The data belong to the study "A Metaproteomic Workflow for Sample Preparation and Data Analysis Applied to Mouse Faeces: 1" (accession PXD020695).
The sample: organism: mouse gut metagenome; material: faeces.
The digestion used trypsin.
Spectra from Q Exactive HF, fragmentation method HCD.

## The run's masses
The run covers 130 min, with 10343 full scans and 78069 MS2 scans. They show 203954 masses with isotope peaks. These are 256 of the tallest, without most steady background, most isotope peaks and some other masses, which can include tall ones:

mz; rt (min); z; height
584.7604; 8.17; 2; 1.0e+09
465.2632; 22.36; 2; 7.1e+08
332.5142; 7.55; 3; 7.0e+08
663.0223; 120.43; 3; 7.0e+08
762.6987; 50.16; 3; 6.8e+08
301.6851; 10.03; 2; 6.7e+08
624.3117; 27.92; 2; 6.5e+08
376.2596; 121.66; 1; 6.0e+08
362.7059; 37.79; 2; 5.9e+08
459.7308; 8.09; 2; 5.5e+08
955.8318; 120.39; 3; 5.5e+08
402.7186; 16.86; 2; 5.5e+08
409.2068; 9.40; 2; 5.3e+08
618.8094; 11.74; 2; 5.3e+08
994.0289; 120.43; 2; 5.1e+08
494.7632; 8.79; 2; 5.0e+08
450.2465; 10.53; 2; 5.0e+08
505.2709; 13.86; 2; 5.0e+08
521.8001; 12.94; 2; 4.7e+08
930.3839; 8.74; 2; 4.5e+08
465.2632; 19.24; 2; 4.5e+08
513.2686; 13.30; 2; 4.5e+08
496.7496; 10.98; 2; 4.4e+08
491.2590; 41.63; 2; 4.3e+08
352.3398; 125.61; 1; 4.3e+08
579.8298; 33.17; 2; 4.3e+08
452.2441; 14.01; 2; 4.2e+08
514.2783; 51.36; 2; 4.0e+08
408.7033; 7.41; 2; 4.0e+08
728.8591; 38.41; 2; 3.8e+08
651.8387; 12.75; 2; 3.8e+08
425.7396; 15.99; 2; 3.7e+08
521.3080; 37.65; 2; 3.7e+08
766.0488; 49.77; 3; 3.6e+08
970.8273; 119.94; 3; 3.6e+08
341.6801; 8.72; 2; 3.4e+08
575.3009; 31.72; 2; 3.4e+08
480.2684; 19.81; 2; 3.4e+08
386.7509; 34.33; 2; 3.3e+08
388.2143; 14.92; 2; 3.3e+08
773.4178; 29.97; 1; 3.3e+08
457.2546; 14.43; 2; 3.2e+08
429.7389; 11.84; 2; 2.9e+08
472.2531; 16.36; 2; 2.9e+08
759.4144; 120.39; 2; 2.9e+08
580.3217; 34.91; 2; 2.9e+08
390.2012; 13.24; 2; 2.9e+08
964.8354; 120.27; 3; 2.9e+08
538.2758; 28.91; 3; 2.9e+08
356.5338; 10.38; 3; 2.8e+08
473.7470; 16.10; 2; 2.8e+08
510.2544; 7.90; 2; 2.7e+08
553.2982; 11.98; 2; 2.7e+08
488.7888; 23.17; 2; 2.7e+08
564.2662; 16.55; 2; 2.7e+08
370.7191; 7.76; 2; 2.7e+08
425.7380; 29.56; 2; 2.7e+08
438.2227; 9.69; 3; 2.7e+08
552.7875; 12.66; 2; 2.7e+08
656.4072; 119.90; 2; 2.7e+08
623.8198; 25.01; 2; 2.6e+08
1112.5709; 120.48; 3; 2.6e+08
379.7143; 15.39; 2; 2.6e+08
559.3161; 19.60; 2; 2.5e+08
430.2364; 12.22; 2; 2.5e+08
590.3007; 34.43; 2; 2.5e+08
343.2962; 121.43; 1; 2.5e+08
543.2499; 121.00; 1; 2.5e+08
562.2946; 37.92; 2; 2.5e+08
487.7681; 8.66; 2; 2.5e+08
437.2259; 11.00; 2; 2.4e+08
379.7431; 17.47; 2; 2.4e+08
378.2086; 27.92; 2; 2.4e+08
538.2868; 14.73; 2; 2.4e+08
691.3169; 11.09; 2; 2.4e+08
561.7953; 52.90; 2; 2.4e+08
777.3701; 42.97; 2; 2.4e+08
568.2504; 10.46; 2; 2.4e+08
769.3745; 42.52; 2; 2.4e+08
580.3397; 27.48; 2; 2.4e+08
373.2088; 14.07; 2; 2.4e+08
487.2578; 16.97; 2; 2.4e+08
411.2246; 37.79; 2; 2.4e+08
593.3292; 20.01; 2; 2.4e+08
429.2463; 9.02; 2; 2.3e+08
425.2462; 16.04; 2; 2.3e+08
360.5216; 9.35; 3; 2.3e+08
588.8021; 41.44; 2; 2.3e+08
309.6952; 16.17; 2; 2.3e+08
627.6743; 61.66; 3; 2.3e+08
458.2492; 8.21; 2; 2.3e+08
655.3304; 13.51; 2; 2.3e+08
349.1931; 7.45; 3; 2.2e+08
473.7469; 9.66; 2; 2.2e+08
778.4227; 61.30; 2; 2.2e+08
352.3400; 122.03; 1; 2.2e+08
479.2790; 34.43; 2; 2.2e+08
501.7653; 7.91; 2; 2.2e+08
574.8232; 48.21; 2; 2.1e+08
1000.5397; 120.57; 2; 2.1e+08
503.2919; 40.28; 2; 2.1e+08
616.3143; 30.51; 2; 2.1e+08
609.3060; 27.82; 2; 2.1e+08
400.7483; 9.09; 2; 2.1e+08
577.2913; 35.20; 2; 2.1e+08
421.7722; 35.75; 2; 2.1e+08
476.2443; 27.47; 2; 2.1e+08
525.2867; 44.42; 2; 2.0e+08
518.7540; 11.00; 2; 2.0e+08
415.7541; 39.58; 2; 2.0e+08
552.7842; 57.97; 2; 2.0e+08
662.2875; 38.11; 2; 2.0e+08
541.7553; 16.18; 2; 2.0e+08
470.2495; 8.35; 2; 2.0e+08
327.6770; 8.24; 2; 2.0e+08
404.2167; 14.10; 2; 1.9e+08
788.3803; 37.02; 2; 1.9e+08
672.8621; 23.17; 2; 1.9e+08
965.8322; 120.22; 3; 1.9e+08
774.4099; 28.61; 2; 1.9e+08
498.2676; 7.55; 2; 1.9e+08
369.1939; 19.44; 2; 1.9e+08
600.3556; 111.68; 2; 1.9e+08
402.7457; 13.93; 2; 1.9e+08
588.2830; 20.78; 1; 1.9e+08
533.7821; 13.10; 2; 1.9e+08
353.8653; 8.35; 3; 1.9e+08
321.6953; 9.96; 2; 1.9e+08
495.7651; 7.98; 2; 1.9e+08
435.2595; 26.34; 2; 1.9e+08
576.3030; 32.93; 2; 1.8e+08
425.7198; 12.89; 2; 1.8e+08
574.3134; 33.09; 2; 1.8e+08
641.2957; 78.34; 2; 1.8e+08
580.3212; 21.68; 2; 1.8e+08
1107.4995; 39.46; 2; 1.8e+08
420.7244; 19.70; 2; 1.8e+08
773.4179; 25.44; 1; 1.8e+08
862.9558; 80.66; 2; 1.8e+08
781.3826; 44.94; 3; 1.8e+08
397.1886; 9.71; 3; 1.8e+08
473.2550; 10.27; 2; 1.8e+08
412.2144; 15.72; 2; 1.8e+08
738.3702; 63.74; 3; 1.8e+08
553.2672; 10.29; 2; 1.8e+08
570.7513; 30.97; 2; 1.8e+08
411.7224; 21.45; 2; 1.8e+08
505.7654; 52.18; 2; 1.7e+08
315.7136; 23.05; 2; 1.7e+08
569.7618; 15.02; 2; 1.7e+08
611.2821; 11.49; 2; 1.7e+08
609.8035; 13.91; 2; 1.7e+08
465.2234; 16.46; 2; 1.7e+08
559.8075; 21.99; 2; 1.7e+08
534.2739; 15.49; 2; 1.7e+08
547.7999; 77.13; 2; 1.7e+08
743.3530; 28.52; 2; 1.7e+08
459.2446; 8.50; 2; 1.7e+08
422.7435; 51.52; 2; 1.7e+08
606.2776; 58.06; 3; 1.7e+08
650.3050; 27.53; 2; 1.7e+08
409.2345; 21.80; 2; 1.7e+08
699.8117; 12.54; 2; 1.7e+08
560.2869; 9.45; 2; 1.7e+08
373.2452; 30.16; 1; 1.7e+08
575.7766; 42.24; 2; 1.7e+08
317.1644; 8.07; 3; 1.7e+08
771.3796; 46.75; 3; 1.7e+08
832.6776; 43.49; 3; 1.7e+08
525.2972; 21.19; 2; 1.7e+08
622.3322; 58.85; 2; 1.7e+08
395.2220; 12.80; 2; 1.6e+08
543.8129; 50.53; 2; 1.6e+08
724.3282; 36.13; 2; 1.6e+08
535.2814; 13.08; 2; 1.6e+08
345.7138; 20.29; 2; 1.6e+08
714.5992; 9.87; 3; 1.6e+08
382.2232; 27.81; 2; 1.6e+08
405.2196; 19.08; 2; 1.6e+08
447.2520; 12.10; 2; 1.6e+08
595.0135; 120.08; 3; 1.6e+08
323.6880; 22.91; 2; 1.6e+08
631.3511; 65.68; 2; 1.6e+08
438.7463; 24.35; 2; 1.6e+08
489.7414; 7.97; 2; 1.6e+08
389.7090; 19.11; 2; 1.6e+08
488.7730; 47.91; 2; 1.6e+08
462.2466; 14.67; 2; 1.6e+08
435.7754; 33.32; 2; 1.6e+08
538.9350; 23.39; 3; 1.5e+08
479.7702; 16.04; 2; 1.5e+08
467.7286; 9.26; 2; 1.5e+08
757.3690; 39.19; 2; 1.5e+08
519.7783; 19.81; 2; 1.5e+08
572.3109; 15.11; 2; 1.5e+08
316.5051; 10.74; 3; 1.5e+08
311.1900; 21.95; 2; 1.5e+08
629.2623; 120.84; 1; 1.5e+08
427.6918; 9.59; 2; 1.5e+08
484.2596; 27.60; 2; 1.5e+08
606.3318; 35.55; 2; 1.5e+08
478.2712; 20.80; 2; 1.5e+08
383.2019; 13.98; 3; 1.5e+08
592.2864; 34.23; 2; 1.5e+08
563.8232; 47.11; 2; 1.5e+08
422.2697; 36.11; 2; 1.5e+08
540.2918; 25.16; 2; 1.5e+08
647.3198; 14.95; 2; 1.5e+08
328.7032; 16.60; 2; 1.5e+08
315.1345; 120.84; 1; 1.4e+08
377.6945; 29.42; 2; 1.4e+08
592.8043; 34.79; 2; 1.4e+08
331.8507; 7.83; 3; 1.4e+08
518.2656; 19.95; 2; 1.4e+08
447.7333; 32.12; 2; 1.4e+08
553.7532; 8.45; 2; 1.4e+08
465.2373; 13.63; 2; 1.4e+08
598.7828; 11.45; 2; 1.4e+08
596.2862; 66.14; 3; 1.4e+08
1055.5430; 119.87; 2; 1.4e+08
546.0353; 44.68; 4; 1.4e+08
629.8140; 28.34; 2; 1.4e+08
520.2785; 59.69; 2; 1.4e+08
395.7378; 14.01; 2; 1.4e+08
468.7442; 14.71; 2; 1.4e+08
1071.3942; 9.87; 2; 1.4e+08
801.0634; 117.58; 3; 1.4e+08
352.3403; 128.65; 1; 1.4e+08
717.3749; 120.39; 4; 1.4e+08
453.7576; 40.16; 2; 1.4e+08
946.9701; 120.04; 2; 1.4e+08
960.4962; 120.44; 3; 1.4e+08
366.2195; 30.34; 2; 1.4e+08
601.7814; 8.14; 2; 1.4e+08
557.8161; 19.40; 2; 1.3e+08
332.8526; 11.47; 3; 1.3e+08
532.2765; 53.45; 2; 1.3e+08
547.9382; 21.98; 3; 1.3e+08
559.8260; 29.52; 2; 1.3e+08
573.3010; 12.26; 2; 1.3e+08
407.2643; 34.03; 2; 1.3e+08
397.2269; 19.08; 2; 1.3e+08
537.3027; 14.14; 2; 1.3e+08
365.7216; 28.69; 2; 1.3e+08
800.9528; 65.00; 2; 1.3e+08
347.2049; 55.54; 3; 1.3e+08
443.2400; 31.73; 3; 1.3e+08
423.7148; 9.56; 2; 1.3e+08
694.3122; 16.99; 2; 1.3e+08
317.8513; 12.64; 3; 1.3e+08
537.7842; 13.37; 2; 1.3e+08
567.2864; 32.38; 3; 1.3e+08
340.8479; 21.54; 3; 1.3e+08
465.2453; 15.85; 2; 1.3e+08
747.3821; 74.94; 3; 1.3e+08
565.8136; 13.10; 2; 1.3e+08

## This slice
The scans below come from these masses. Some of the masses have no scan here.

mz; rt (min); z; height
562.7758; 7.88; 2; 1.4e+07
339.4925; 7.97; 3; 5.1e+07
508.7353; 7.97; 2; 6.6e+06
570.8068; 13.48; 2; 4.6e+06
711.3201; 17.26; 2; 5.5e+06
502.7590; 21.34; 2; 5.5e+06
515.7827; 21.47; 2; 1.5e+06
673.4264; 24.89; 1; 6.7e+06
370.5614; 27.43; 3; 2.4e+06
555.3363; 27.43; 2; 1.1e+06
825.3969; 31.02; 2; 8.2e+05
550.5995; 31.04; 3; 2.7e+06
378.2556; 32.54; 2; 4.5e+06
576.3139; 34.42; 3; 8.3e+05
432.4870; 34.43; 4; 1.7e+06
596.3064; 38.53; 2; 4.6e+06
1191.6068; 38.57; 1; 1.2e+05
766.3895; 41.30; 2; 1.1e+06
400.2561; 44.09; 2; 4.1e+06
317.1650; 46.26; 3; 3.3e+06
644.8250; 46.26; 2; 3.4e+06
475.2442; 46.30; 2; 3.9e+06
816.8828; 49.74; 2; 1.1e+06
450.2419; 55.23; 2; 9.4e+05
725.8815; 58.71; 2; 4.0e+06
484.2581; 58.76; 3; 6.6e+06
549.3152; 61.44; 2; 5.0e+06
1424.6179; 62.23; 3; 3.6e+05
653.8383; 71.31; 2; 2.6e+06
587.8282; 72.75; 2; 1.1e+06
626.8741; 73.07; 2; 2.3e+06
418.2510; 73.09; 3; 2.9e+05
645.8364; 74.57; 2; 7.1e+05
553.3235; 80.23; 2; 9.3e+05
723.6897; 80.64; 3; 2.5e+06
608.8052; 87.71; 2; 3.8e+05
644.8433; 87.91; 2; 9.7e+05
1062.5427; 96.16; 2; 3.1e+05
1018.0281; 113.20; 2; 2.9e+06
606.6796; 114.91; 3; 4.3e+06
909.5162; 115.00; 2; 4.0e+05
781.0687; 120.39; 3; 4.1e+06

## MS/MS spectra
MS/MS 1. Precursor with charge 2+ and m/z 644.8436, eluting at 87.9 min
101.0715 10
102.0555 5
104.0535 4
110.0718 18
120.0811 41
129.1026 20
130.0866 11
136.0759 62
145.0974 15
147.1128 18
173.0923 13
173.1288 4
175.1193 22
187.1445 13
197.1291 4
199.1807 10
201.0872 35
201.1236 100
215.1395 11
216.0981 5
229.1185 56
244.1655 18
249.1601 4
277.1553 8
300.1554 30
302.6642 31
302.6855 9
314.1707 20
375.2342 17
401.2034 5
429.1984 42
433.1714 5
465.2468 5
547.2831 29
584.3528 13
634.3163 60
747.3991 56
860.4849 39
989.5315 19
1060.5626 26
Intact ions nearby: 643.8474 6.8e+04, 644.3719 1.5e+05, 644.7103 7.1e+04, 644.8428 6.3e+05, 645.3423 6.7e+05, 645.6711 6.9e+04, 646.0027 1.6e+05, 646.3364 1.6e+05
Rank 1: DIAEILSGDVTR
Reliability: 0.99
Peak assignments: 175.1193 [y1 +R], 375.2342 [y3 +VT], 547.2831 [y5 +GD], 634.3163 [y6 +S], 747.3991 [y7 +L], 860.4849 [y8 +I], 989.5315 [y9 +E], 1060.5626 [y10 +A], 229.1185 [b2 +DI], 300.1554 [b3 +A], 429.1984 [b4 +E], 201.1236 [a2], 401.2034 [a4], 173.0923 [int(AE-CO)], 201.0872 [int(AE)], 314.1707 [int(IAE)], 102.0555 [E immonium]

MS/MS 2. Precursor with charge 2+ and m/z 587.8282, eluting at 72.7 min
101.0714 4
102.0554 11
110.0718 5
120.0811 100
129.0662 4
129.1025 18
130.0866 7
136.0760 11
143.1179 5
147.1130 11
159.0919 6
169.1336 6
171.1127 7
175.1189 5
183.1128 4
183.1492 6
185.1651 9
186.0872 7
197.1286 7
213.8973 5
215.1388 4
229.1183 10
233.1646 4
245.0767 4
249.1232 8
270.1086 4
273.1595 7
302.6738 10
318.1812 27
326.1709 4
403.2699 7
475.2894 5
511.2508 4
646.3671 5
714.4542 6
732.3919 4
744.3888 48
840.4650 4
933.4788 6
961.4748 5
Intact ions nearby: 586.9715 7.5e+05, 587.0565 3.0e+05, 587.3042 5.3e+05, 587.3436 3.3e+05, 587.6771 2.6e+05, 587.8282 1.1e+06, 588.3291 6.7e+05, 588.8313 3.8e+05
Rank 1: LGFLPGDLQSK
Reliability: 0.99
Peak assignments: 147.1130 [y1 +K], 475.2894 [y4 +LQS], 744.3888 [y7 +PGD], 171.1127 [b2 +LG], 318.1812 [b3 +F], 129.1025 [y1-H2O], 130.0866 [y1-NH3], 143.1179 [a2], 229.1183 [int(DL)], 270.1086 [int(PGD)], 511.2508 [int(PGDLQ)], 101.0714 [Q immonium], 120.0811 [F immonium]

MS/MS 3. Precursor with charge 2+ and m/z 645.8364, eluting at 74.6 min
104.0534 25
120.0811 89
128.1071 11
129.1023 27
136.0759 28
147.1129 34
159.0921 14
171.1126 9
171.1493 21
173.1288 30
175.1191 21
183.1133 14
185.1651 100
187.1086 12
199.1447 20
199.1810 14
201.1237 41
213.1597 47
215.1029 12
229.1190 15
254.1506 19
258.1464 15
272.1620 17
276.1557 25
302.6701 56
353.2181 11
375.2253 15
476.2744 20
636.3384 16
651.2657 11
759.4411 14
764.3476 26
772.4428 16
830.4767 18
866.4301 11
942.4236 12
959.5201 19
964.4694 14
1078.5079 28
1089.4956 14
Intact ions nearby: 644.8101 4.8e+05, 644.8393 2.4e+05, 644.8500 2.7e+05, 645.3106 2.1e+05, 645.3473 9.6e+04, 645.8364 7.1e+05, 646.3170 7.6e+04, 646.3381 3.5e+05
Rank 1: LVNSLLDEMEK
Reliability: 0.99
Peak assignments: 147.1129 [y1 +K], 276.1557 [y2 +E], 651.2657 [y5 +DEM], 764.3476 [y6 +L], 964.4694 [y8 +SL], 1078.5079 [y9 +N], 213.1597 [b2 +LV], 129.1023 [y1-H2O], 258.1464 [y2-H2O], 185.1651 [a2], 104.0534 [M immonium]

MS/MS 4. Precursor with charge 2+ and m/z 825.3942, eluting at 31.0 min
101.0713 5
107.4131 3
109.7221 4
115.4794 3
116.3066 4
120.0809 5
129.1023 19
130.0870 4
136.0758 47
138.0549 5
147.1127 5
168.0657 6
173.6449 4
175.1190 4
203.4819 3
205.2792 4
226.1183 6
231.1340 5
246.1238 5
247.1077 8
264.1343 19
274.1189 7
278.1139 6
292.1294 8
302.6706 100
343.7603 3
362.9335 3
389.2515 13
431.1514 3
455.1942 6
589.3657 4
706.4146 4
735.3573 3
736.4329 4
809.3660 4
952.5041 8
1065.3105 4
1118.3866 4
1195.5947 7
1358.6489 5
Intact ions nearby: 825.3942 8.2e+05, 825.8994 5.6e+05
Rank 1: QYYNETDFTVNKK
Reliability: 0.99
Peak assignments: 147.1127 [y1 +K], 389.2515 [y3 +NK], 589.3657 [y5 +TV], 736.4329 [y6 +F], 952.5041 [y8 +TD], 1195.5947 [y10 +NE], 1358.6489 [y11 +Y], 292.1294 [b2 +QY], 455.1942 [b3 +Y], 129.1023 [y1-H2O], 130.0870 [y1-NH3], 274.1189 [b2-H2O], 101.0713 [a1], 264.1343 [a2], 278.1139 [int(YN)], 120.0809 [F immonium], 136.0758 [Y immonium]

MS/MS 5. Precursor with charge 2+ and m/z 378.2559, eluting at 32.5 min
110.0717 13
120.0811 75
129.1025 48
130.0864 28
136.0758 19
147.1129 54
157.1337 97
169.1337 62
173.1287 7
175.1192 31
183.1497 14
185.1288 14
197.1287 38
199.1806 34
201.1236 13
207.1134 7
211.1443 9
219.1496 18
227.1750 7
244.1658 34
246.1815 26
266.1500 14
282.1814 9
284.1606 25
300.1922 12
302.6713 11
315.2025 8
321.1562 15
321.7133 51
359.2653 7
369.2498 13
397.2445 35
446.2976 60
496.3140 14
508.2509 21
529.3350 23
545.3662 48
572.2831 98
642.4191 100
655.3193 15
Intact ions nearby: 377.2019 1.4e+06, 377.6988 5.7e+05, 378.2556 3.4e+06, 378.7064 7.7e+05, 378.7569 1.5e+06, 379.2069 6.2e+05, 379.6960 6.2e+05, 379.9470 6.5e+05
Rank 1: no confident match

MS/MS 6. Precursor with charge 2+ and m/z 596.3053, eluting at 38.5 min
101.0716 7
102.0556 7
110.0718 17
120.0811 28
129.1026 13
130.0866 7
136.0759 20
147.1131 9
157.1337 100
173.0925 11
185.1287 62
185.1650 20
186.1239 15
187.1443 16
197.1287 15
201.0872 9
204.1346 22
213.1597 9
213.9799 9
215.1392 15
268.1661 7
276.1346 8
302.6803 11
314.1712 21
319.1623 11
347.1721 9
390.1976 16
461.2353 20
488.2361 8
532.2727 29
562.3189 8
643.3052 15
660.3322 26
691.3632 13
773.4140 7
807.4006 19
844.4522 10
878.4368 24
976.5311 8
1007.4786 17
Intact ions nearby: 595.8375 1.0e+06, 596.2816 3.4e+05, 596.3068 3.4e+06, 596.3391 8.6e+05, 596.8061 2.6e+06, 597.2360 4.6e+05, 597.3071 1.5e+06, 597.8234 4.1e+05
Rank 1: ALEAFQAAAN[Deamidated]GK
Reliability: 0.99
Peak assignments: 147.1131 [y1 +K], 204.1346 [y2 +G], 319.1623 [y3 +N[Deamidated]], 390.1976 [y4 +A], 461.2353 [y5 +A], 807.4006 [y8 +FQA], 878.4368 [y9 +A], 1007.4786 [y10 +E], 185.1287 [b2 +AL], 314.1712 [b3 +E], 532.2727 [b5 +AF], 660.3322 [b6 +Q], 129.1026 [y1-H2O], 130.0866 [y1-NH3], 186.1239 [y2-H2O], 643.3052 [b6-NH3], 157.1337 [a2], 173.0925 [int(EA-CO)], 201.0872 [int(EA)], 276.1346 [int(FQ)], 347.1721 [int(AFQ)], 101.0716 [Q immonium], 102.0556 [E immonium], 120.0811 [F immonium]

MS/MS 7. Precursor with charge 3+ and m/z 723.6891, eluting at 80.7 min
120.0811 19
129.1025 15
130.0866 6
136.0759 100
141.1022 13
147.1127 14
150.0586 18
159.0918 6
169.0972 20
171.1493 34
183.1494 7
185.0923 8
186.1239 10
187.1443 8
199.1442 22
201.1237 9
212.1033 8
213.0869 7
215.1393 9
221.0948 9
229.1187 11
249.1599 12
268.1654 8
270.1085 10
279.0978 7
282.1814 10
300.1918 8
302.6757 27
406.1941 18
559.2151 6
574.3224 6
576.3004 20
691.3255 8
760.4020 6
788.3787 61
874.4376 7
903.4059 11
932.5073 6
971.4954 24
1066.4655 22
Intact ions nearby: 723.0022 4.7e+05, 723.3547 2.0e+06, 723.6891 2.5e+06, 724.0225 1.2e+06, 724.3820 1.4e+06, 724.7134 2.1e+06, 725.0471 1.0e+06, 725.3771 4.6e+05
Rank 1: VVTISGPDGYIYDPDGISGDK at M+1
Reliability: 0.90
Peak assignments: 147.1127 [y1 +K], 406.1941 [y4 +SGD], 576.3004 [y6 +GI], 691.3255 [y7 +D], 788.3787 [y8 +P], 903.4059 [y9 +D], 1066.4655 [y10 +Y], 199.1442 [b2 +VV], 300.1918 [b3 +T], 129.1025 [y1-H2O], 130.0866 [y1-NH3], 282.1814 [b3-H2O], 171.1493 [a2], 185.0923 [int(PD-CO)], 187.1443 [int(TI-CO)], 201.1237 [int(VT)], 213.0869 [int(PD)], 215.1393 [int(TI)], 270.1085 [int(GPD)], 279.0978 [int(YD)], 136.0759 [Y immonium]

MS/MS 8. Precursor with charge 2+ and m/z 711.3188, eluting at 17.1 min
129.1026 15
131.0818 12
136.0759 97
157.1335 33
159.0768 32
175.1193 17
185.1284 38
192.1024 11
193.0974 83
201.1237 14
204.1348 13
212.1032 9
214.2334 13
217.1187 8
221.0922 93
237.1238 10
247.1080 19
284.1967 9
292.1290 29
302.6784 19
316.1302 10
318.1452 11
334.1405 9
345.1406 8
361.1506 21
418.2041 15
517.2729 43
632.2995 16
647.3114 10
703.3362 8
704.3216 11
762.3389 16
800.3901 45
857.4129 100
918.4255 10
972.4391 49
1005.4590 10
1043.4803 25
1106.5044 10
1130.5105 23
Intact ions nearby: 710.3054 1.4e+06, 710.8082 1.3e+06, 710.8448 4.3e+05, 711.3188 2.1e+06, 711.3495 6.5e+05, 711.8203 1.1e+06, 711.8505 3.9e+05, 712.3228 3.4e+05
Rank 1: GYASADGPADVNER
Reliability: 0.99
Peak assignments: 175.1193 [y1 +R], 418.2041 [y3 +NE], 517.2729 [y4 +V], 632.2995 [y5 +D], 703.3362 [y6 +A], 800.3901 [y7 +P], 857.4129 [y8 +G], 972.4391 [y9 +D], 1043.4803 [y10 +A], 1130.5105 [y11 +S], 221.0922 [b2 +GY], 292.1290 [b3 +A], 361.1506 [b4-H2O], 193.0974 [a2], 131.0818 [int(AS-CO)], 159.0768 [int(AS)], 345.1406 [int(ASAD)], 136.0759 [Y immonium]

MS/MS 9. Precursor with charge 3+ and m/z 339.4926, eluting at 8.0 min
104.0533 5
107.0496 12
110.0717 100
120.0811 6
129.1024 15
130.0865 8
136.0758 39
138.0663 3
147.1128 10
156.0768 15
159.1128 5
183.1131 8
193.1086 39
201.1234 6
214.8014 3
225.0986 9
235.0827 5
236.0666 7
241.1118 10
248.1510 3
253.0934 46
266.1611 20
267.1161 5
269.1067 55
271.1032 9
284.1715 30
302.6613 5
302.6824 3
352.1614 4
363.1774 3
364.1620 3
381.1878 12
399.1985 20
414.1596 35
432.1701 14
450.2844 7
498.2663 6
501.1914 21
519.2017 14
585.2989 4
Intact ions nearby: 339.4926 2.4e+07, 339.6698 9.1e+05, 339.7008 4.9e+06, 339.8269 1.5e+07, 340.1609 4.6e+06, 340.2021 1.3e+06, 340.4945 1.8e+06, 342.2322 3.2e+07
Rank 1: HMYSVDHK
Reliability: 0.99
Peak assignments: 147.1128 [y1 +K], 284.1715 [y2 +H], 399.1985 [y3 +D], 498.2663 [y4 +V], 585.2989 [y5 +S], 269.1067 [b2 +HM], 432.1701 [b3 +Y], 519.2017 [b4 +S], 129.1024 [y1-H2O], 130.0865 [y1-NH3], 266.1611 [y2-H2O], 381.1878 [y3-H2O], 414.1596 [b3-H2O], 501.1914 [b4-H2O], 241.1118 [a2], 225.0986 [int(DH-CO)], 253.0934 [int(DH)], 352.1614 [int(VDH)], 104.0533 [M immonium], 110.0717 [H immonium], 136.0758 [Y immonium]

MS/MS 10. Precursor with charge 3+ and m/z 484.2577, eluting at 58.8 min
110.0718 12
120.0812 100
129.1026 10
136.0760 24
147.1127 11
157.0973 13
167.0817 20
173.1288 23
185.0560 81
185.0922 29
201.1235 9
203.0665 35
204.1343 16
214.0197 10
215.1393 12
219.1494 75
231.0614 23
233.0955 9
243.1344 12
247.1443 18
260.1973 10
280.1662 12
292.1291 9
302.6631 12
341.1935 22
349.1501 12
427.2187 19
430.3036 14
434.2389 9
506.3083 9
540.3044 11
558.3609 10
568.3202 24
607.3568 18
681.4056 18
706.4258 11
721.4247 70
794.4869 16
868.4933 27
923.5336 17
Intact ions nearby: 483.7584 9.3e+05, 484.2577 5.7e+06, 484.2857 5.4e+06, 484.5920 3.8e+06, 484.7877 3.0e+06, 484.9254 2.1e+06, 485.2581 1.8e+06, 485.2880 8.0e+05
Rank 1: DDPSIEIINIHGK
Reliability: 0.99
Peak assignments: 147.1127 [y1 +K], 204.1343 [y2 +G], 341.1935 [y3 +H], 568.3202 [y5 +NI], 681.4056 [y6 +I], 794.4869 [y7 +I], 923.5336 [y8 +E], 231.0614 [b2 +DD], 129.1026 [y1-H2O], 203.0665 [a2], 427.2187 [int(PSIE)], 540.3044 [int(PSIEI)], 110.0718 [H immonium]

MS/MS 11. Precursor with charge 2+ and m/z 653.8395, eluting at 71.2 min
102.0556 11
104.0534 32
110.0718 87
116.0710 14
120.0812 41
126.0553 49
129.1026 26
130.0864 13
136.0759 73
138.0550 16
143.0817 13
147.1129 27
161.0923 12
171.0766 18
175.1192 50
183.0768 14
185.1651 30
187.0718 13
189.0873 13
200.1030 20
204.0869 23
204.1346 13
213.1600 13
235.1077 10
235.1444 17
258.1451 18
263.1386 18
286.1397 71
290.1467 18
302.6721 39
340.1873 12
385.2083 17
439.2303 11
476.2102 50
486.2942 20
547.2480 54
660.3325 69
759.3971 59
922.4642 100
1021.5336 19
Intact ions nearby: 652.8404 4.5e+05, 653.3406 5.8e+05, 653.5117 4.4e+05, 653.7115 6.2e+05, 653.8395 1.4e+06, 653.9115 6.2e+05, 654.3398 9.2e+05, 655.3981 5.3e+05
Rank 1: GDIVYVLAGEDR
Reliability: 0.99
Peak assignments: 175.1192 [y1 +R], 290.1467 [y2 +D], 476.2102 [y4 +GE], 547.2480 [y5 +A], 660.3325 [y6 +L], 759.3971 [y7 +V], 922.4642 [y8 +Y], 1021.5336 [y9 +V], 286.1397 [b3 +GDI], 385.2083 [b4 +V], 258.1451 [a3], 185.1651 [int(IV-CO)], 187.0718 [int(GE)], 213.1600 [int(IV)], 235.1444 [int(VY-CO)], 263.1386 [int(VY)], 102.0556 [E immonium], 136.0759 [Y immonium]

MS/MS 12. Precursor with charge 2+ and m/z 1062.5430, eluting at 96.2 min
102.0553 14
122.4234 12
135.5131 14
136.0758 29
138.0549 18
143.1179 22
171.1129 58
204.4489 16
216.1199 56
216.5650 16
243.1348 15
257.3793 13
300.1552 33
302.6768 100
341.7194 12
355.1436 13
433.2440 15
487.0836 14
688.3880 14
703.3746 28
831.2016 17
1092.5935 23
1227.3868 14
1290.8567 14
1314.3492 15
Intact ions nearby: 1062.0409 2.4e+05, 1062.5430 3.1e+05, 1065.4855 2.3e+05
Rank 1: GLEIEDPNYLYLGNVTANK at M+1
Reliability: 0.90
Peak assignments: 433.2440 [y4], 703.3746 [y7 +GNV], 171.1129 [b2 +GL], 300.1552 [b3 +E], 143.1179 [a2], 102.0553 [E immonium], 136.0758 [Y immonium]

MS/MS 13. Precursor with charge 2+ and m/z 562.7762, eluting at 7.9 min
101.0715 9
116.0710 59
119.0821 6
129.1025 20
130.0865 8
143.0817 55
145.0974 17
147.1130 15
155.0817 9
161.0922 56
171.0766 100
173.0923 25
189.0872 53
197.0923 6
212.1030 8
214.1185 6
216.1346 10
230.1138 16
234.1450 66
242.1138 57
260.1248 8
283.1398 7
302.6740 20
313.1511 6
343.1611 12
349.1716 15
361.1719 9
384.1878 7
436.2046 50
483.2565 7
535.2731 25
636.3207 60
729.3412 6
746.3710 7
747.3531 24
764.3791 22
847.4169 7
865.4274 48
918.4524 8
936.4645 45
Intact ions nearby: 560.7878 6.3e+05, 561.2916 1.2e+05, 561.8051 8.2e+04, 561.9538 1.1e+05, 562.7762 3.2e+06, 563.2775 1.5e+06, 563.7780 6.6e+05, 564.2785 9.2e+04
Rank 1: STATQTVSDSK
Reliability: 0.99
Peak assignments: 147.1130 [y1 +K], 234.1450 [y2 +S], 349.1716 [y3 +D], 436.2046 [y4 +S], 535.2731 [y5 +V], 636.3207 [y6 +T], 764.3791 [y7 +Q], 865.4274 [y8 +T], 936.4645 [y9 +A], 189.0872 [b2 +ST], 260.1248 [b3 +A], 361.1719 [b4 +T], 129.1025 [y1-H2O], 130.0865 [y1-NH3], 216.1346 [y2-H2O], 746.3710 [y7-H2O], 747.3531 [y7-NH3], 847.4169 [y8-H2O], 918.4524 [y9-H2O], 171.0766 [b2-H2O], 242.1138 [b3-H2O], 343.1611 [b4-H2O], 161.0922 [a2], 145.0974 [int(TA-CO)], 155.0817 [int(TA-H2O)], 173.0923 [int(TA)], 212.1030 [int(TQ-H2O)], 230.1138 [int(TQ)], 101.0715 [Q immonium]

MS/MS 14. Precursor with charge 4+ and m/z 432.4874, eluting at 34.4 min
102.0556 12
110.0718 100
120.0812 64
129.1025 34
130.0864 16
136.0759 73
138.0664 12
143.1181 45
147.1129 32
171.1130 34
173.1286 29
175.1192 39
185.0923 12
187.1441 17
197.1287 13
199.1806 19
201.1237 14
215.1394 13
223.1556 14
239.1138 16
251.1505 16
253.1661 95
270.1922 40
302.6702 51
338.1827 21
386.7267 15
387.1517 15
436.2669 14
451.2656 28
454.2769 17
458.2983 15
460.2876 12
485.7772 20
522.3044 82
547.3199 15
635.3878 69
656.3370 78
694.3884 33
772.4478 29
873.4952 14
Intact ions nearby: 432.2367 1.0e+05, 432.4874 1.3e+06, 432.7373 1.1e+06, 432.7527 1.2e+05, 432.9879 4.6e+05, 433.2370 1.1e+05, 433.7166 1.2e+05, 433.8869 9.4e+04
Rank 1: LRPSSDTPTHLALYR
Reliability: 0.99
Peak assignments: 175.1192 [y1 +R], 338.1827 [y2 +Y], 451.2656 [y3 +L], 522.3044 [y4 +A], 635.3878 [y5 +L], 772.4478 [y6 +H], 386.7267 [y6²⁺], 873.4952 [y7 +T], 485.7772 [y8²⁺ +P], 270.1922 [b2 +LR], 454.2769 [b4 +PS], 656.3370 [b6 +SD], 253.1661 [b2-NH3], 436.2669 [b4-H2O], 185.0923 [int(PS)], 223.1556 [int(HL-CO)], 239.1138 [int(TH)], 251.1505 [int(HL)], 387.1517 [int(PSSD)], 110.0718 [H immonium], 136.0759 [Y immonium]

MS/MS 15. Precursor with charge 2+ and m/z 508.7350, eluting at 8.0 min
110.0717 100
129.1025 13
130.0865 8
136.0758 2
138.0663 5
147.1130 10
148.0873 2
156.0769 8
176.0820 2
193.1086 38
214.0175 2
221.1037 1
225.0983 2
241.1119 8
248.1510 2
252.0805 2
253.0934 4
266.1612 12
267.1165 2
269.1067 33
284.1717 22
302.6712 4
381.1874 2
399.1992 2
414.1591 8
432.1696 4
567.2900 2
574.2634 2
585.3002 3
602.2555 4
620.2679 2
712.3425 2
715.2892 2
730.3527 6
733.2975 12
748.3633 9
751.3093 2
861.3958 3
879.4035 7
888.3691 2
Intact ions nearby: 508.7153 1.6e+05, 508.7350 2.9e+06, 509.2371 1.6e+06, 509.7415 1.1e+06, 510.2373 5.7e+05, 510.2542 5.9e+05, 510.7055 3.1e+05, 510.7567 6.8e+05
Same neutral mass as scan 9, in a different charge state and at about the same time. Shared peaks include scan 9's b2, b3, y1, y2, y3 and y5.
Rank 1: HMYSVDHK
Reliability: 0.99
Peak assignments: 147.1130 [y1 +K], 284.1717 [y2 +H], 399.1992 [y3 +D], 585.3002 [y5 +SV], 748.3633 [y6 +Y], 879.4035 [y7 +M], 269.1067 [b2 +HM], 432.1696 [b3 +Y], 733.2975 [b6 +SVD], 129.1025 [y1-H2O], 130.0865 [y1-NH3], 266.1612 [y2-H2O], 381.1874 [y3-H2O], 567.2900 [y5-H2O], 730.3527 [y6-H2O], 861.3958 [y7-H2O], 414.1591 [b3-H2O], 715.2892 [b6-H2O], 241.1119 [a2], 225.0983 [int(DH-CO)], 253.0934 [int(DH)], 110.0717 [H immonium], 136.0758 [Y immonium]

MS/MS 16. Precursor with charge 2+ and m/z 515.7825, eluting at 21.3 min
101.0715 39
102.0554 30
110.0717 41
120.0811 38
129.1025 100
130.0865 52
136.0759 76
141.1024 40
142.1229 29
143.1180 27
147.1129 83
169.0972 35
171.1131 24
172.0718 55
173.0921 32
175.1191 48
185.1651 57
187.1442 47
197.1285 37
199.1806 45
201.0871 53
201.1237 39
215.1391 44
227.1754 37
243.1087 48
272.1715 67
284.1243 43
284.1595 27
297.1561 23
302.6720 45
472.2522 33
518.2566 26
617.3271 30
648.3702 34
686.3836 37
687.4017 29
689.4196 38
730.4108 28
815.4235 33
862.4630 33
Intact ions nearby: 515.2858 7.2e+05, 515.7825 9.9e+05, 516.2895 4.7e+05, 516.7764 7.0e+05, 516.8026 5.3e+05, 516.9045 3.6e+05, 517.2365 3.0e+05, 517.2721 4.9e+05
Rank 1: ITETIAEPR at M+1
Reliability: 0.99
Peak assignments: 175.1191 [y1 +R], 272.1715 [y2 +P], 472.2522 [y4 +AE], 686.3836 [y6 +TI], 815.4235 [y7 +E], 215.1391 [b2 +IT], 197.1285 [b2-H2O], 187.1442 [a2], 102.0554 [E immonium]

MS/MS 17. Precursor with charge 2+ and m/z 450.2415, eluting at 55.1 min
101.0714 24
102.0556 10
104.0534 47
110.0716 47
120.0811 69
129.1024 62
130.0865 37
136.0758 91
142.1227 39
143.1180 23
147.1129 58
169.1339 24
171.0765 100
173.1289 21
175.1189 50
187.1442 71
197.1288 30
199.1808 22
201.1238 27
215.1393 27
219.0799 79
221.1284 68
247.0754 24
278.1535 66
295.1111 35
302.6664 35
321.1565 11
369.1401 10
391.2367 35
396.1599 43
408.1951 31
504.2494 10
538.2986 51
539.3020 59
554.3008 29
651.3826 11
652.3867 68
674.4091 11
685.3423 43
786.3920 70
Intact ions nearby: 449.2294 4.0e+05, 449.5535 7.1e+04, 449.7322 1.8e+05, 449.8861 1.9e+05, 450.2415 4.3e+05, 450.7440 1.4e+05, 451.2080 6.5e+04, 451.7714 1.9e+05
Rank 1: ITMYLMK
Reliability: 0.95
Peak assignments: 147.1129 [y1 +K], 278.1535 [y2 +M], 391.2367 [y3 +L], 554.3008 [y4 +Y], 685.3423 [y5 +M], 786.3920 [y6 +T], 215.1393 [b2 +IT], 129.1024 [y1-H2O], 130.0865 [y1-NH3], 197.1288 [b2-H2O], 187.1442 [a2], 396.1599 [int(TMY)], 408.1951 [int(MYL)], 104.0534 [M immonium], 136.0758 [Y immonium]

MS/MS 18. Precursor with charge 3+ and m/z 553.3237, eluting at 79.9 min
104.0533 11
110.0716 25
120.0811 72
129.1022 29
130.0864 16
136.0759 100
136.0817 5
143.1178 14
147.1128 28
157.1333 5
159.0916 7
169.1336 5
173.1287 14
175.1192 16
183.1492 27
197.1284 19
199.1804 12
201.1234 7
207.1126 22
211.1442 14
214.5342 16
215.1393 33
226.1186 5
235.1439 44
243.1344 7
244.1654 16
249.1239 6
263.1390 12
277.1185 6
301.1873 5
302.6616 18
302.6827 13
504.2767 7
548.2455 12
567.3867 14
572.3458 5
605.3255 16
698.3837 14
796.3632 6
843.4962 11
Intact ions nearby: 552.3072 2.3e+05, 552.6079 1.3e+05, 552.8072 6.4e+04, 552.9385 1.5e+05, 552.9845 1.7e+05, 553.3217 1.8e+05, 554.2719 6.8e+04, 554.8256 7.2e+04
Rank 1: IRDEAIIAAVTLSER at M+1
Reliability: 0.65
Peak assignments: 175.1192 [y1 +R], 504.2767 [y4 +LSE], 605.3255 [y5 +T], 572.3458 [y11²⁺], 698.3837 [b6], 249.1239 [b4-NH3²⁺]

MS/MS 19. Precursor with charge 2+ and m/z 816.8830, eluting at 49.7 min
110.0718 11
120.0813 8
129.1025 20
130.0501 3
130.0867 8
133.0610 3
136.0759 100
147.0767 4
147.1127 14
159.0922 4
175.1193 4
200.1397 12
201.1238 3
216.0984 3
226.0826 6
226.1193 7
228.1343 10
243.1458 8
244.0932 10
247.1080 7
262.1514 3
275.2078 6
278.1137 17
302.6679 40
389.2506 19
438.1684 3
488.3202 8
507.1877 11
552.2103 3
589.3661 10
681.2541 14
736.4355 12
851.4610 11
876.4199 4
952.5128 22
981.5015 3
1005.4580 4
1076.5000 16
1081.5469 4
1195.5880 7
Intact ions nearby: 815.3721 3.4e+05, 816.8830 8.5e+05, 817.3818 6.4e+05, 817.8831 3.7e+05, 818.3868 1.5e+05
Relative to scan 4, the neutral mass is about 17.02 Da lighter. Shared peaks include that scan's y1, y3, y5, y6, y8 and y10. Moved by the same mass: that scan's b3 to 438.1684.
Rank 1: [Gln->pyro-Glu]-QYYNETDFTVNKK
Reliability: 0.99
Peak assignments: 147.1127 [y1 +K], 275.2078 [y2 +K], 389.2506 [y3 +N], 488.3202 [y4 +V], 589.3661 [y5 +T], 736.4355 [y6 +F], 851.4610 [y7 +D], 952.5128 [y8 +T], 1081.5469 [y9 +E], 1195.5880 [y10 +N], 438.1684 [b3 +[Gln->pyro-Glu]-QYY], 552.2103 [b4 +N], 681.2541 [b5 +E], 129.1025 [y1-H2O], 130.0867 [y1-NH3], 247.1080 [a2], 201.1238 [int(TV)], 216.0984 [int(NE-CO)], 226.0826 [int(NE-H2O)], 243.1458 [int(NK)], 244.0932 [int(NE)], 278.1137 [int(YN)], 120.0813 [F immonium], 136.0759 [Y immonium]

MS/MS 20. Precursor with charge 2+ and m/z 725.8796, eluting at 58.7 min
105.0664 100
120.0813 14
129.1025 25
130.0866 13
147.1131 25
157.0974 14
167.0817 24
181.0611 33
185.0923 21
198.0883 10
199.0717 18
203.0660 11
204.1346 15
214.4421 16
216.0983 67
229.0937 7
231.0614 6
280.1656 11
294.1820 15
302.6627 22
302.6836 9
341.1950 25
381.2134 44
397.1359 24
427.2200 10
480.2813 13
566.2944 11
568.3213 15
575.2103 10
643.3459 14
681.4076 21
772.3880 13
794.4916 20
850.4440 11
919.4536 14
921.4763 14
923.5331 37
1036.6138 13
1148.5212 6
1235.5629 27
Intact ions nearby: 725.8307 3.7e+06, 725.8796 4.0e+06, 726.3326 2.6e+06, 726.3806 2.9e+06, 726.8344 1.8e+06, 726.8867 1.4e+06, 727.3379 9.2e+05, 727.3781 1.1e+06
The same neutral mass as scan 10, at another charge and at about the same time. Recurring here: scan 10's b2, y1, y2, y3, y5, y6, y7 and y8.
Rank 1: DDPSIEIINIHGK
Reliability: 0.99
Peak assignments: 147.1131 [y1 +K], 204.1346 [y2 +G], 341.1950 [y3 +H], 568.3213 [y5 +NI], 681.4076 [y6 +I], 794.4916 [y7 +I], 923.5331 [y8 +E], 1036.6138 [y9 +I], 231.0614 [b2 +DD], 129.1025 [y1-H2O], 130.0866 [y1-NH3], 397.1359 [b4-H2O], 203.0660 [a2], 427.2200 [int(PSIE)]
Likely co-fragmented peptide: SQSDNFEYVSFK, 2+, precursor 725.83. Ions: 216.0983 [b2], 294.1820 [y2], 381.2134 [y3], 480.2813 [y4], 643.3459 [y5], 772.3880 [y6], 919.4536 [y7], 1148.5212 [y9], 1235.5629 [y10]

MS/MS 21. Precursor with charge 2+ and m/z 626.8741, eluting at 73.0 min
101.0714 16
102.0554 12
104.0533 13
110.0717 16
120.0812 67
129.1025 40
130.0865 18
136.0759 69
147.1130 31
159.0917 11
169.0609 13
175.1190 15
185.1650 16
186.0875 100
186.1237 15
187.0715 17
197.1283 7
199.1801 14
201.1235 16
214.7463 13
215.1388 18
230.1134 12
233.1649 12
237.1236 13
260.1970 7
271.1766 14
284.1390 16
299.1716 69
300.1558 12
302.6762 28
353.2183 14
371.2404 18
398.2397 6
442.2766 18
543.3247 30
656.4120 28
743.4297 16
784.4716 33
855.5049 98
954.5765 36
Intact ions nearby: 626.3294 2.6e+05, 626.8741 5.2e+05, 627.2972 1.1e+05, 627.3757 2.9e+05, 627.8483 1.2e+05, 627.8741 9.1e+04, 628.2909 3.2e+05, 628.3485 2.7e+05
Rank 1: ANLVAQLTAPVR
Reliability: 0.99
Peak assignments: 175.1190 [y1 +R], 371.2404 [y3 +PV], 442.2766 [y4 +A], 543.3247 [y5 +T], 656.4120 [y6 +L], 784.4716 [y7 +Q], 855.5049 [y8 +A], 954.5765 [y9 +V], 186.0875 [b2 +AN], 299.1716 [b3 +L], 398.2397 [b4 +V], 169.0609 [b2-NH3], 271.1766 [a3], 197.1283 [int(PV)], 215.1388 [int(LT)], 101.0714 [Q immonium]

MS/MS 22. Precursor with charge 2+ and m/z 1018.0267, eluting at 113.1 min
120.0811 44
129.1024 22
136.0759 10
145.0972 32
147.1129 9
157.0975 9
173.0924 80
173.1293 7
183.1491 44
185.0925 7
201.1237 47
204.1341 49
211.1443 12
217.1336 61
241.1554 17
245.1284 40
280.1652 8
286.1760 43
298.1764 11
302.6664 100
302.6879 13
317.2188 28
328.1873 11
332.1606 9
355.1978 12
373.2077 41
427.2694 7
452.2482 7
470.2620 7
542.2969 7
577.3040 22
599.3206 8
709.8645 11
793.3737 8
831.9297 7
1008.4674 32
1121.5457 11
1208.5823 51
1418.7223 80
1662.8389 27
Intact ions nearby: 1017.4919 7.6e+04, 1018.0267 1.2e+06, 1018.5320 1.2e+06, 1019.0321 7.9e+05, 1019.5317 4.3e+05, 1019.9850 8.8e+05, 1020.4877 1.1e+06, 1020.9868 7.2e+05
Rank 1: TALSPFPISINTTDMEIGK
Reliability: 0.99
Peak assignments: 147.1129 [y1 +K], 204.1341 [y2 +G], 317.2188 [y3 +I], 577.3040 [y5 +ME], 793.3737 [y7 +TD], 1008.4674 [y9 +NT], 1121.5457 [y10 +I], 1208.5823 [y11 +S], 1418.7223 [y13 +PI], 709.8645 [y13²⁺], 1662.8389 [y15 +PF], 831.9297 [y15²⁺], 173.0924 [b2 +TA], 286.1760 [b3 +L], 373.2077 [b4 +S], 470.2620 [b5 +P], 129.1024 [y1-H2O], 355.1978 [b4-H2O], 452.2482 [b5-H2O], 599.3206 [b6-H2O], 145.0972 [a2], 157.0975 [int(SP-CO)], 173.1293 [int(LS-CO)], 183.1491 [int(PI-CO)], 185.0925 [int(SP)], 201.1237 [int(LS)], 211.1443 [int(PI)], 217.1336 [int(PF-CO)], 245.1284 [int(PF)], 280.1652 [int(LSP-H2O)], 298.1764 [int(LSP)], 332.1606 [int(SPF)], 542.2969 [int(PFPIS)], 120.0811 [F immonium]

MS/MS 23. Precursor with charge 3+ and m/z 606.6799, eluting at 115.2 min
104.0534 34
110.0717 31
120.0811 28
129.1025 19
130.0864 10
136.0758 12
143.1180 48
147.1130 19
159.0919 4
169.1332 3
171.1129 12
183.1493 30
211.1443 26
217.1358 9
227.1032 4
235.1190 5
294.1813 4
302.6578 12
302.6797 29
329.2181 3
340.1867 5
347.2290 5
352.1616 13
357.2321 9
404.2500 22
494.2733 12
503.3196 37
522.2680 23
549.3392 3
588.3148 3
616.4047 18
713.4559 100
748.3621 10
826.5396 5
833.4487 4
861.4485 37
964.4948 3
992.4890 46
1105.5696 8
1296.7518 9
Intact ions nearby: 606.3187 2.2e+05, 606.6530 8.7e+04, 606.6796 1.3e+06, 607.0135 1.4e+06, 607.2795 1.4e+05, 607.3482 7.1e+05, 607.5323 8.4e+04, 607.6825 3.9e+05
Rank 1: GIDVHPEIMIPLVGSLK
Reliability: 0.99
Peak assignments: 147.1130 [y1 +K], 347.2290 [y3 +SL], 404.2500 [y4 +G], 503.3196 [y5 +V], 616.4047 [y6 +L], 713.4559 [y7 +P], 357.2321 [y7²⁺], 826.5396 [y8 +I], 1296.7518 [y12], 171.1129 [b2 +GI], 522.2680 [b5 +DVH], 748.3621 [b7 +PE], 861.4485 [b8 +I], 992.4890 [b9 +M], 1105.5696 [b10 +I], 129.1025 [y1-H2O], 130.0864 [y1-NH3], 329.2181 [y3-H2O], 143.1180 [a2], 494.2733 [a5], 833.4487 [a8], 964.4948 [a9], 183.1493 [int(IP-CO)], 211.1443 [int(IP)], 227.1032 [int(PE)], 235.1190 [int(HP)], 340.1867 [int(PEI)], 352.1616 [int(DVH)], 104.0534 [M immonium], 110.0717 [H immonium]

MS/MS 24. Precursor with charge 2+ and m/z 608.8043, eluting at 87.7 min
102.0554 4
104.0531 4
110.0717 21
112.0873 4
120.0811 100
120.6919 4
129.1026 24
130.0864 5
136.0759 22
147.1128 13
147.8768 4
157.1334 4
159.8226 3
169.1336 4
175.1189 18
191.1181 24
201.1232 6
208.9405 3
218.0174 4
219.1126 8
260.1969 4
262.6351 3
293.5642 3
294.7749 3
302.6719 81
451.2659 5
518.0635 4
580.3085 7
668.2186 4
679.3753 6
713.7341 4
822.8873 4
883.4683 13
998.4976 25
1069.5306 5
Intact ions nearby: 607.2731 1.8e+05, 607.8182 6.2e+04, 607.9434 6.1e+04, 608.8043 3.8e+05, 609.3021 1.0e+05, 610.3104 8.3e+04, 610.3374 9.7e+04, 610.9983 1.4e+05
Rank 1: no peptide assigned

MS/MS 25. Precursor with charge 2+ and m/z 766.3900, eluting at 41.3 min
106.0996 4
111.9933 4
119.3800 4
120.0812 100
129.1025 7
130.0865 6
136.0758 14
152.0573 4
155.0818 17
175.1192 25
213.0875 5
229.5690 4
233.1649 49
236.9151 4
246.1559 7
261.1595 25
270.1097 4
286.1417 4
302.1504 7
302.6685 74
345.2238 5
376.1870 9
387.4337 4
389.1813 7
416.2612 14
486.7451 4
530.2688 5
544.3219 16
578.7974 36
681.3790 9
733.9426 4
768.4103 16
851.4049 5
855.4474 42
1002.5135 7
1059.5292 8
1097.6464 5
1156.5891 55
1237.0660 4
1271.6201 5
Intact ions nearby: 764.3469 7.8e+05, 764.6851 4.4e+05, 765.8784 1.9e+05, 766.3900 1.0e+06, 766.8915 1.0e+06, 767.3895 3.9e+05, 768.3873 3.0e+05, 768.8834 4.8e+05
Rank 1: FLDPGFSSHQAVAR
Reliability: 0.99
Peak assignments: 175.1192 [y1 +R], 246.1559 [y2 +A], 345.2238 [y3 +V], 416.2612 [y4 +A], 544.3219 [y5 +Q], 681.3790 [y6 +H], 768.4103 [y7 +S], 855.4474 [y8 +S], 1002.5135 [y9 +F], 1059.5292 [y10 +G], 1156.5891 [y11 +P], 578.7974 [y11²⁺], 1271.6201 [y12 +D], 261.1595 [b2 +FL], 376.1870 [b3 +D], 530.2688 [b5 +PG], 851.4049 [b8 +FSS], 233.1649 [a2], 155.0818 [int(PG)], 213.0875 [int(DP)], 270.1097 [int(DPG)], 302.1504 [int(PGF)], 389.1813 [int(PGFS)], 120.0812 [F immonium]

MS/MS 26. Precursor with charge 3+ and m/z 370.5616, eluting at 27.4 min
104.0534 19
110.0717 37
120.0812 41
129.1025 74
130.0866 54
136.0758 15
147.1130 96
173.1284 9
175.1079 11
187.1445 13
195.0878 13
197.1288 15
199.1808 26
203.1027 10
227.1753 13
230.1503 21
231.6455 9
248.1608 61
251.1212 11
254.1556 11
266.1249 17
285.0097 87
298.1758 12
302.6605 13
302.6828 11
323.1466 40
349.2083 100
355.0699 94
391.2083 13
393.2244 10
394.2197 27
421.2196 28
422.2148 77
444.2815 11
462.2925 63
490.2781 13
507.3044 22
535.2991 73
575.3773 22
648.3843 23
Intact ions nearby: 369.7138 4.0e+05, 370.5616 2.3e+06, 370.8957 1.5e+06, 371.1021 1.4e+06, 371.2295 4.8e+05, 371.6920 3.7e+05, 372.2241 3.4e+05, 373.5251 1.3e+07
Rank 1: GAHGVILITTK
Reliability: 0.99
Peak assignments: 147.1130 [y1 +K], 248.1608 [y2 +T], 349.2083 [y3 +T], 175.1079 [y3²⁺], 462.2925 [y4 +I], 575.3773 [y5 +L], 266.1249 [b3 +GAH], 323.1466 [b4 +G], 422.2148 [b5 +V], 535.2991 [b6 +I], 648.3843 [b7 +L], 129.1025 [y1-H2O], 130.0866 [y1-NH3], 230.1503 [y2-H2O], 444.2815 [y4-H2O], 394.2197 [a5], 507.3044 [a6], 195.0878 [int(HG)], 199.1808 [int(IL-CO)], 203.1027 [int(TT)], 227.1753 [int(IL)], 110.0717 [H immonium]

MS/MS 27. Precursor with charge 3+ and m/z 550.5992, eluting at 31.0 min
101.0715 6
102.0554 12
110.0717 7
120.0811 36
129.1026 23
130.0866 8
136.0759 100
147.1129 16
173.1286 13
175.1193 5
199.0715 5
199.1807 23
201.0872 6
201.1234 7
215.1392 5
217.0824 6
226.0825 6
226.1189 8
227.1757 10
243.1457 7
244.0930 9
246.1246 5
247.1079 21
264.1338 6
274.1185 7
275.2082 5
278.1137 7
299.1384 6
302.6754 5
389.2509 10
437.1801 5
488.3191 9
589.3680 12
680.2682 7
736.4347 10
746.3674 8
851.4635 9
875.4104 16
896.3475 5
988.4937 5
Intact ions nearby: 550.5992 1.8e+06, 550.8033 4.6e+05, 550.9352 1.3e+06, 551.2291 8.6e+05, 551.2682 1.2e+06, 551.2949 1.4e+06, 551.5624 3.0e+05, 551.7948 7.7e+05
Same neutral mass as scan 4, at another charge and at about the same time. Recurring here: scan 4's y1, y3, y5 and y6.
Rank 1: QYYNETDFTVNKK
Reliability: 0.99
Peak assignments: 147.1129 [y1 +K], 275.2082 [y2 +K], 389.2509 [y3 +N], 488.3191 [y4 +V], 589.3680 [y5 +T], 736.4347 [y6 +F], 851.4635 [y7 +D], 129.1026 [y1-H2O], 130.0866 [y1-NH3], 274.1185 [b2-H2O], 437.1801 [b3-H2O], 680.2682 [b5-H2O], 896.3475 [b7-H2O], 101.0715 [a1], 264.1338 [a2], 173.1286 [int(TV-CO)], 199.0715 [int(TD-H2O)], 201.1234 [int(TV)], 217.0824 [int(TD)], 226.0825 [int(NE-H2O)], 243.1457 [int(NK)], 244.0930 [int(NE)], 278.1137 [int(YN)], 102.0554 [E immonium], 120.0811 [F immonium], 136.0759 [Y immonium]

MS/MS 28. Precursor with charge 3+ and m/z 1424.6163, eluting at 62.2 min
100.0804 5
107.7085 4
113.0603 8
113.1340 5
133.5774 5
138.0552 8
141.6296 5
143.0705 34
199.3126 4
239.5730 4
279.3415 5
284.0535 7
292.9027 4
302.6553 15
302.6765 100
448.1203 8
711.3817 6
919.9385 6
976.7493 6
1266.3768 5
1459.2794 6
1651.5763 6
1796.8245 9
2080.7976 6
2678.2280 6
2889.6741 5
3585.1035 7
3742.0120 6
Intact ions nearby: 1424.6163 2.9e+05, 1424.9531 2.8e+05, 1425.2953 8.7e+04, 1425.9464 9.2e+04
Rank 1: unidentified

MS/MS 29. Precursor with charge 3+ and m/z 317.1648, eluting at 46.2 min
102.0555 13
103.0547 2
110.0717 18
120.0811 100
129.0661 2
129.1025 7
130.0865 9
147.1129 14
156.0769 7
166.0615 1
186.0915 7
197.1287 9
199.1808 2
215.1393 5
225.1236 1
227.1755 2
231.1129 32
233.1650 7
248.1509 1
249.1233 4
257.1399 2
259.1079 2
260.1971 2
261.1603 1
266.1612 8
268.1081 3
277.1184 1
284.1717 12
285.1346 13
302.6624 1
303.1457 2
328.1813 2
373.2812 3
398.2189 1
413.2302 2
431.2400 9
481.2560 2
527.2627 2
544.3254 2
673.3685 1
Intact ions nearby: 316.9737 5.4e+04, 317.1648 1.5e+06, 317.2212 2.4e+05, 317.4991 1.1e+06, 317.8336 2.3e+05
Rank 1: EFELFHK
Reliability: 0.99
Peak assignments: 147.1129 [y1 +K], 284.1717 [y2 +H], 431.2400 [y3 +F], 544.3254 [y4 +L], 673.3685 [y5 +E], 277.1184 [b2 +EF], 129.1025 [y1-H2O], 130.0865 [y1-NH3], 266.1612 [y2-H2O], 413.2302 [y3-H2O], 328.1813 [y5-H2O²⁺], 259.1079 [b2-H2O], 102.0555 [a1], 249.1233 [a2], 233.1650 [int(LF-CO)], 257.1399 [int(FH-CO)], 261.1603 [int(LF)], 285.1346 [int(FH)], 398.2189 [int(LFH)], 527.2627 [int(ELFH)], 110.0717 [H immonium], 120.0811 [F immonium]

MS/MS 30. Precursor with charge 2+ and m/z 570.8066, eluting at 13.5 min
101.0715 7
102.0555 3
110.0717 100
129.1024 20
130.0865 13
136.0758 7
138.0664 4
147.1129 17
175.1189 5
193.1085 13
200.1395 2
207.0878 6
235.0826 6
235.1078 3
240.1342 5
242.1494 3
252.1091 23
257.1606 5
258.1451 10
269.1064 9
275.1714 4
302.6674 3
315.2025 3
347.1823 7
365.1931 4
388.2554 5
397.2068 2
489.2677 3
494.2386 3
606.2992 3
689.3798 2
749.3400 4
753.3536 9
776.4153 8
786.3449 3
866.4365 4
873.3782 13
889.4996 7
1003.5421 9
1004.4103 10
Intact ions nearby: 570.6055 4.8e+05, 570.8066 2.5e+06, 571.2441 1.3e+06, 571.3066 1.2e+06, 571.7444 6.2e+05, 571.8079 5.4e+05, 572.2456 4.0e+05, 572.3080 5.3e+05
Rank 1: HNLSATELQK
Reliability: 0.99
Peak assignments: 147.1129 [y1 +K], 275.1714 [y2 +Q], 388.2554 [y3 +L], 689.3798 [y6 +ATE], 776.4153 [y7 +S], 889.4996 [y8 +L], 1003.5421 [y9 +N], 252.1091 [b2 +HN], 365.1931 [b3 +L], 753.3536 [b7], 866.4365 [b8 +L], 129.1024 [y1-H2O], 130.0865 [y1-NH3], 257.1606 [y2-H2O], 258.1451 [y2-NH3], 235.0826 [b2-NH3], 347.1823 [b3-H2O], 606.2992 [b6-H2O], 242.1494 [int(LQ)], 101.0715 [Q immonium], 102.0555 [E immonium], 110.0717 [H immonium]

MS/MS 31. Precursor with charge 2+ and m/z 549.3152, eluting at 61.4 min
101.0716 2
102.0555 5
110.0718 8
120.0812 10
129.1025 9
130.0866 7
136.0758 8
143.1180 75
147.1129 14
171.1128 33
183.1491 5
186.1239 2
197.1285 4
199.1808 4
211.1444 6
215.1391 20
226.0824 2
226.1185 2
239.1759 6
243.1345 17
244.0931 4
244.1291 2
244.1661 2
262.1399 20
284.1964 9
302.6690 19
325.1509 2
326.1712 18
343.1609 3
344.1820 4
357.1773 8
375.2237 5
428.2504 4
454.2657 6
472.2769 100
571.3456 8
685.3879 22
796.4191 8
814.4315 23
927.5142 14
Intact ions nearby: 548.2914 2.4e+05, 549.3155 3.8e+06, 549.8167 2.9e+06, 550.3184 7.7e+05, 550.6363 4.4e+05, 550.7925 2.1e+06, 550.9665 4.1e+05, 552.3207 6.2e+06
Rank 1: GLLENVPLDK
Reliability: 0.99
Peak assignments: 147.1129 [y1 +K], 262.1399 [y2 +D], 375.2237 [y3 +L], 472.2769 [y4 +P], 571.3456 [y5 +V], 685.3879 [y6 +N], 814.4315 [y7 +E], 927.5142 [y8 +L], 171.1128 [b2 +GL], 284.1964 [b3 +L], 129.1025 [y1-H2O], 130.0866 [y1-NH3], 244.1291 [y2-H2O], 454.2657 [y4-H2O], 796.4191 [y7-H2O], 143.1180 [a2], 183.1491 [int(PL-CO)], 197.1285 [int(VP)], 211.1444 [int(PL)], 215.1391 [int(LE-CO)], 226.0824 [int(EN-H2O)], 243.1345 [int(LE)], 244.0931 [int(EN)], 325.1509 [int(ENV-H2O)], 326.1712 [int(PLD)], 343.1609 [int(ENV)], 357.1773 [int(LEN)], 102.0555 [E immonium]

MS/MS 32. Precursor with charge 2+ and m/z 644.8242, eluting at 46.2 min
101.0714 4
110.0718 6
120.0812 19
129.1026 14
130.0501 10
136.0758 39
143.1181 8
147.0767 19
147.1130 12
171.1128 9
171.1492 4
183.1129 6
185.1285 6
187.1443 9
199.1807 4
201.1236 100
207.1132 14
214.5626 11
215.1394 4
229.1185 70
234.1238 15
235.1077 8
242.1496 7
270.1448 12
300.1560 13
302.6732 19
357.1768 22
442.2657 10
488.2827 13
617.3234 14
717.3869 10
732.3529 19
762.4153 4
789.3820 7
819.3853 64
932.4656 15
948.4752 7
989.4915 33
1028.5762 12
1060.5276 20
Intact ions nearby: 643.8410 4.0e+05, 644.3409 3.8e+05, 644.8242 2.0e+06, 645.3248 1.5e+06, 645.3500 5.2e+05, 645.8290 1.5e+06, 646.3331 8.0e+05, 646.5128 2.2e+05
Rank 1: DLAGLSDEGGNLK
Reliability: 0.50
Next best: DLAGLSDEGGNIK [0.50]
Peak assignments (top candidate): 147.1130 [y1 +K], 488.2827 [y5], 617.3234 [y6 +E], 732.3529 [y7 +D], 819.3853 [y8 +S], 932.4656 [y9 +L], 989.4915 [y10 +G], 1060.5276 [y11 +A], 229.1185 [b2 +DL], 300.1560 [b3 +A], 357.1768 [b4 +G], 129.1026 [y1-H2O], 201.1236 [a2], 143.1181 [int(GL-CO)], 171.1128 [int(GL)], 185.1285 [int(LA)], 242.1496 [int(LAG)]

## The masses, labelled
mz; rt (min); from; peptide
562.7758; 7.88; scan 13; STATQTVSDSK
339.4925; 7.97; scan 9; HMYSVDHK
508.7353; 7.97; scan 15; HMYSVDHK
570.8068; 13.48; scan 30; HNLSATELQK
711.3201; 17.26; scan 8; GYASADGPADVNER
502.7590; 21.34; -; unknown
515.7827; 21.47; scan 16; ITETIAEPR at M+1
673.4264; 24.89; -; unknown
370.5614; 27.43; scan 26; GAHGVILITTK
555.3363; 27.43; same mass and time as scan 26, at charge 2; GAHGVILITTK
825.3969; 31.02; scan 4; QYYNETDFTVNKK
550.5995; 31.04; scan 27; QYYNETDFTVNKK
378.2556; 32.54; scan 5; unknown
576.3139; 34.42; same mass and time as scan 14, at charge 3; LRPSSDTPTHLALYR
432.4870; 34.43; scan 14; LRPSSDTPTHLALYR
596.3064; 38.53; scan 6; ALEAFQAAAN[Deamidated]GK
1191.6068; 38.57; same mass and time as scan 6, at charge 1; ALEAFQAAAN[Deamidated]GK
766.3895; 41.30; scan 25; FLDPGFSSHQAVAR
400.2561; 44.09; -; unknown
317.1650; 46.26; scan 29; EFELFHK
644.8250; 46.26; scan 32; DLAGLSDEGGNLK (I or L uncertain)
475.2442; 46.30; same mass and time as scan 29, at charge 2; EFELFHK
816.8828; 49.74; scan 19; [Gln->pyro-Glu]-QYYNETDFTVNKK
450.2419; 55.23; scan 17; ITMYLMK
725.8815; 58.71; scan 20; DDPSIEIINIHGK
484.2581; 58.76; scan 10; DDPSIEIINIHGK
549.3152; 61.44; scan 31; GLLENVPLDK
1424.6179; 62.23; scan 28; unknown
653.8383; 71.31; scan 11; GDIVYVLAGEDR
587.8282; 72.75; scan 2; LGFLPGDLQSK
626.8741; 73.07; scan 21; ANLVAQLTAPVR
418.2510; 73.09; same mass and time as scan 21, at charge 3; ANLVAQLTAPVR
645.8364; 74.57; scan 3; LVNSLLDEMEK
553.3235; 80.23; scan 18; IRDEAIIAAVTLSER at M+1 (uncertain)
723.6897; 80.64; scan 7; VVTISGPDGYIYDPDGISGDK at M+1
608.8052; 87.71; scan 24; unknown
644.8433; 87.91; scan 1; DIAEILSGDVTR
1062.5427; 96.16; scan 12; GLEIEDPNYLYLGNVTANK at M+1
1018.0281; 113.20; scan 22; TALSPFPISINTTDMEIGK
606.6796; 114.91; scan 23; GIDVHPEIMIPLVGSLK
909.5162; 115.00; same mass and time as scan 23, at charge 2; GIDVHPEIMIPLVGSLK
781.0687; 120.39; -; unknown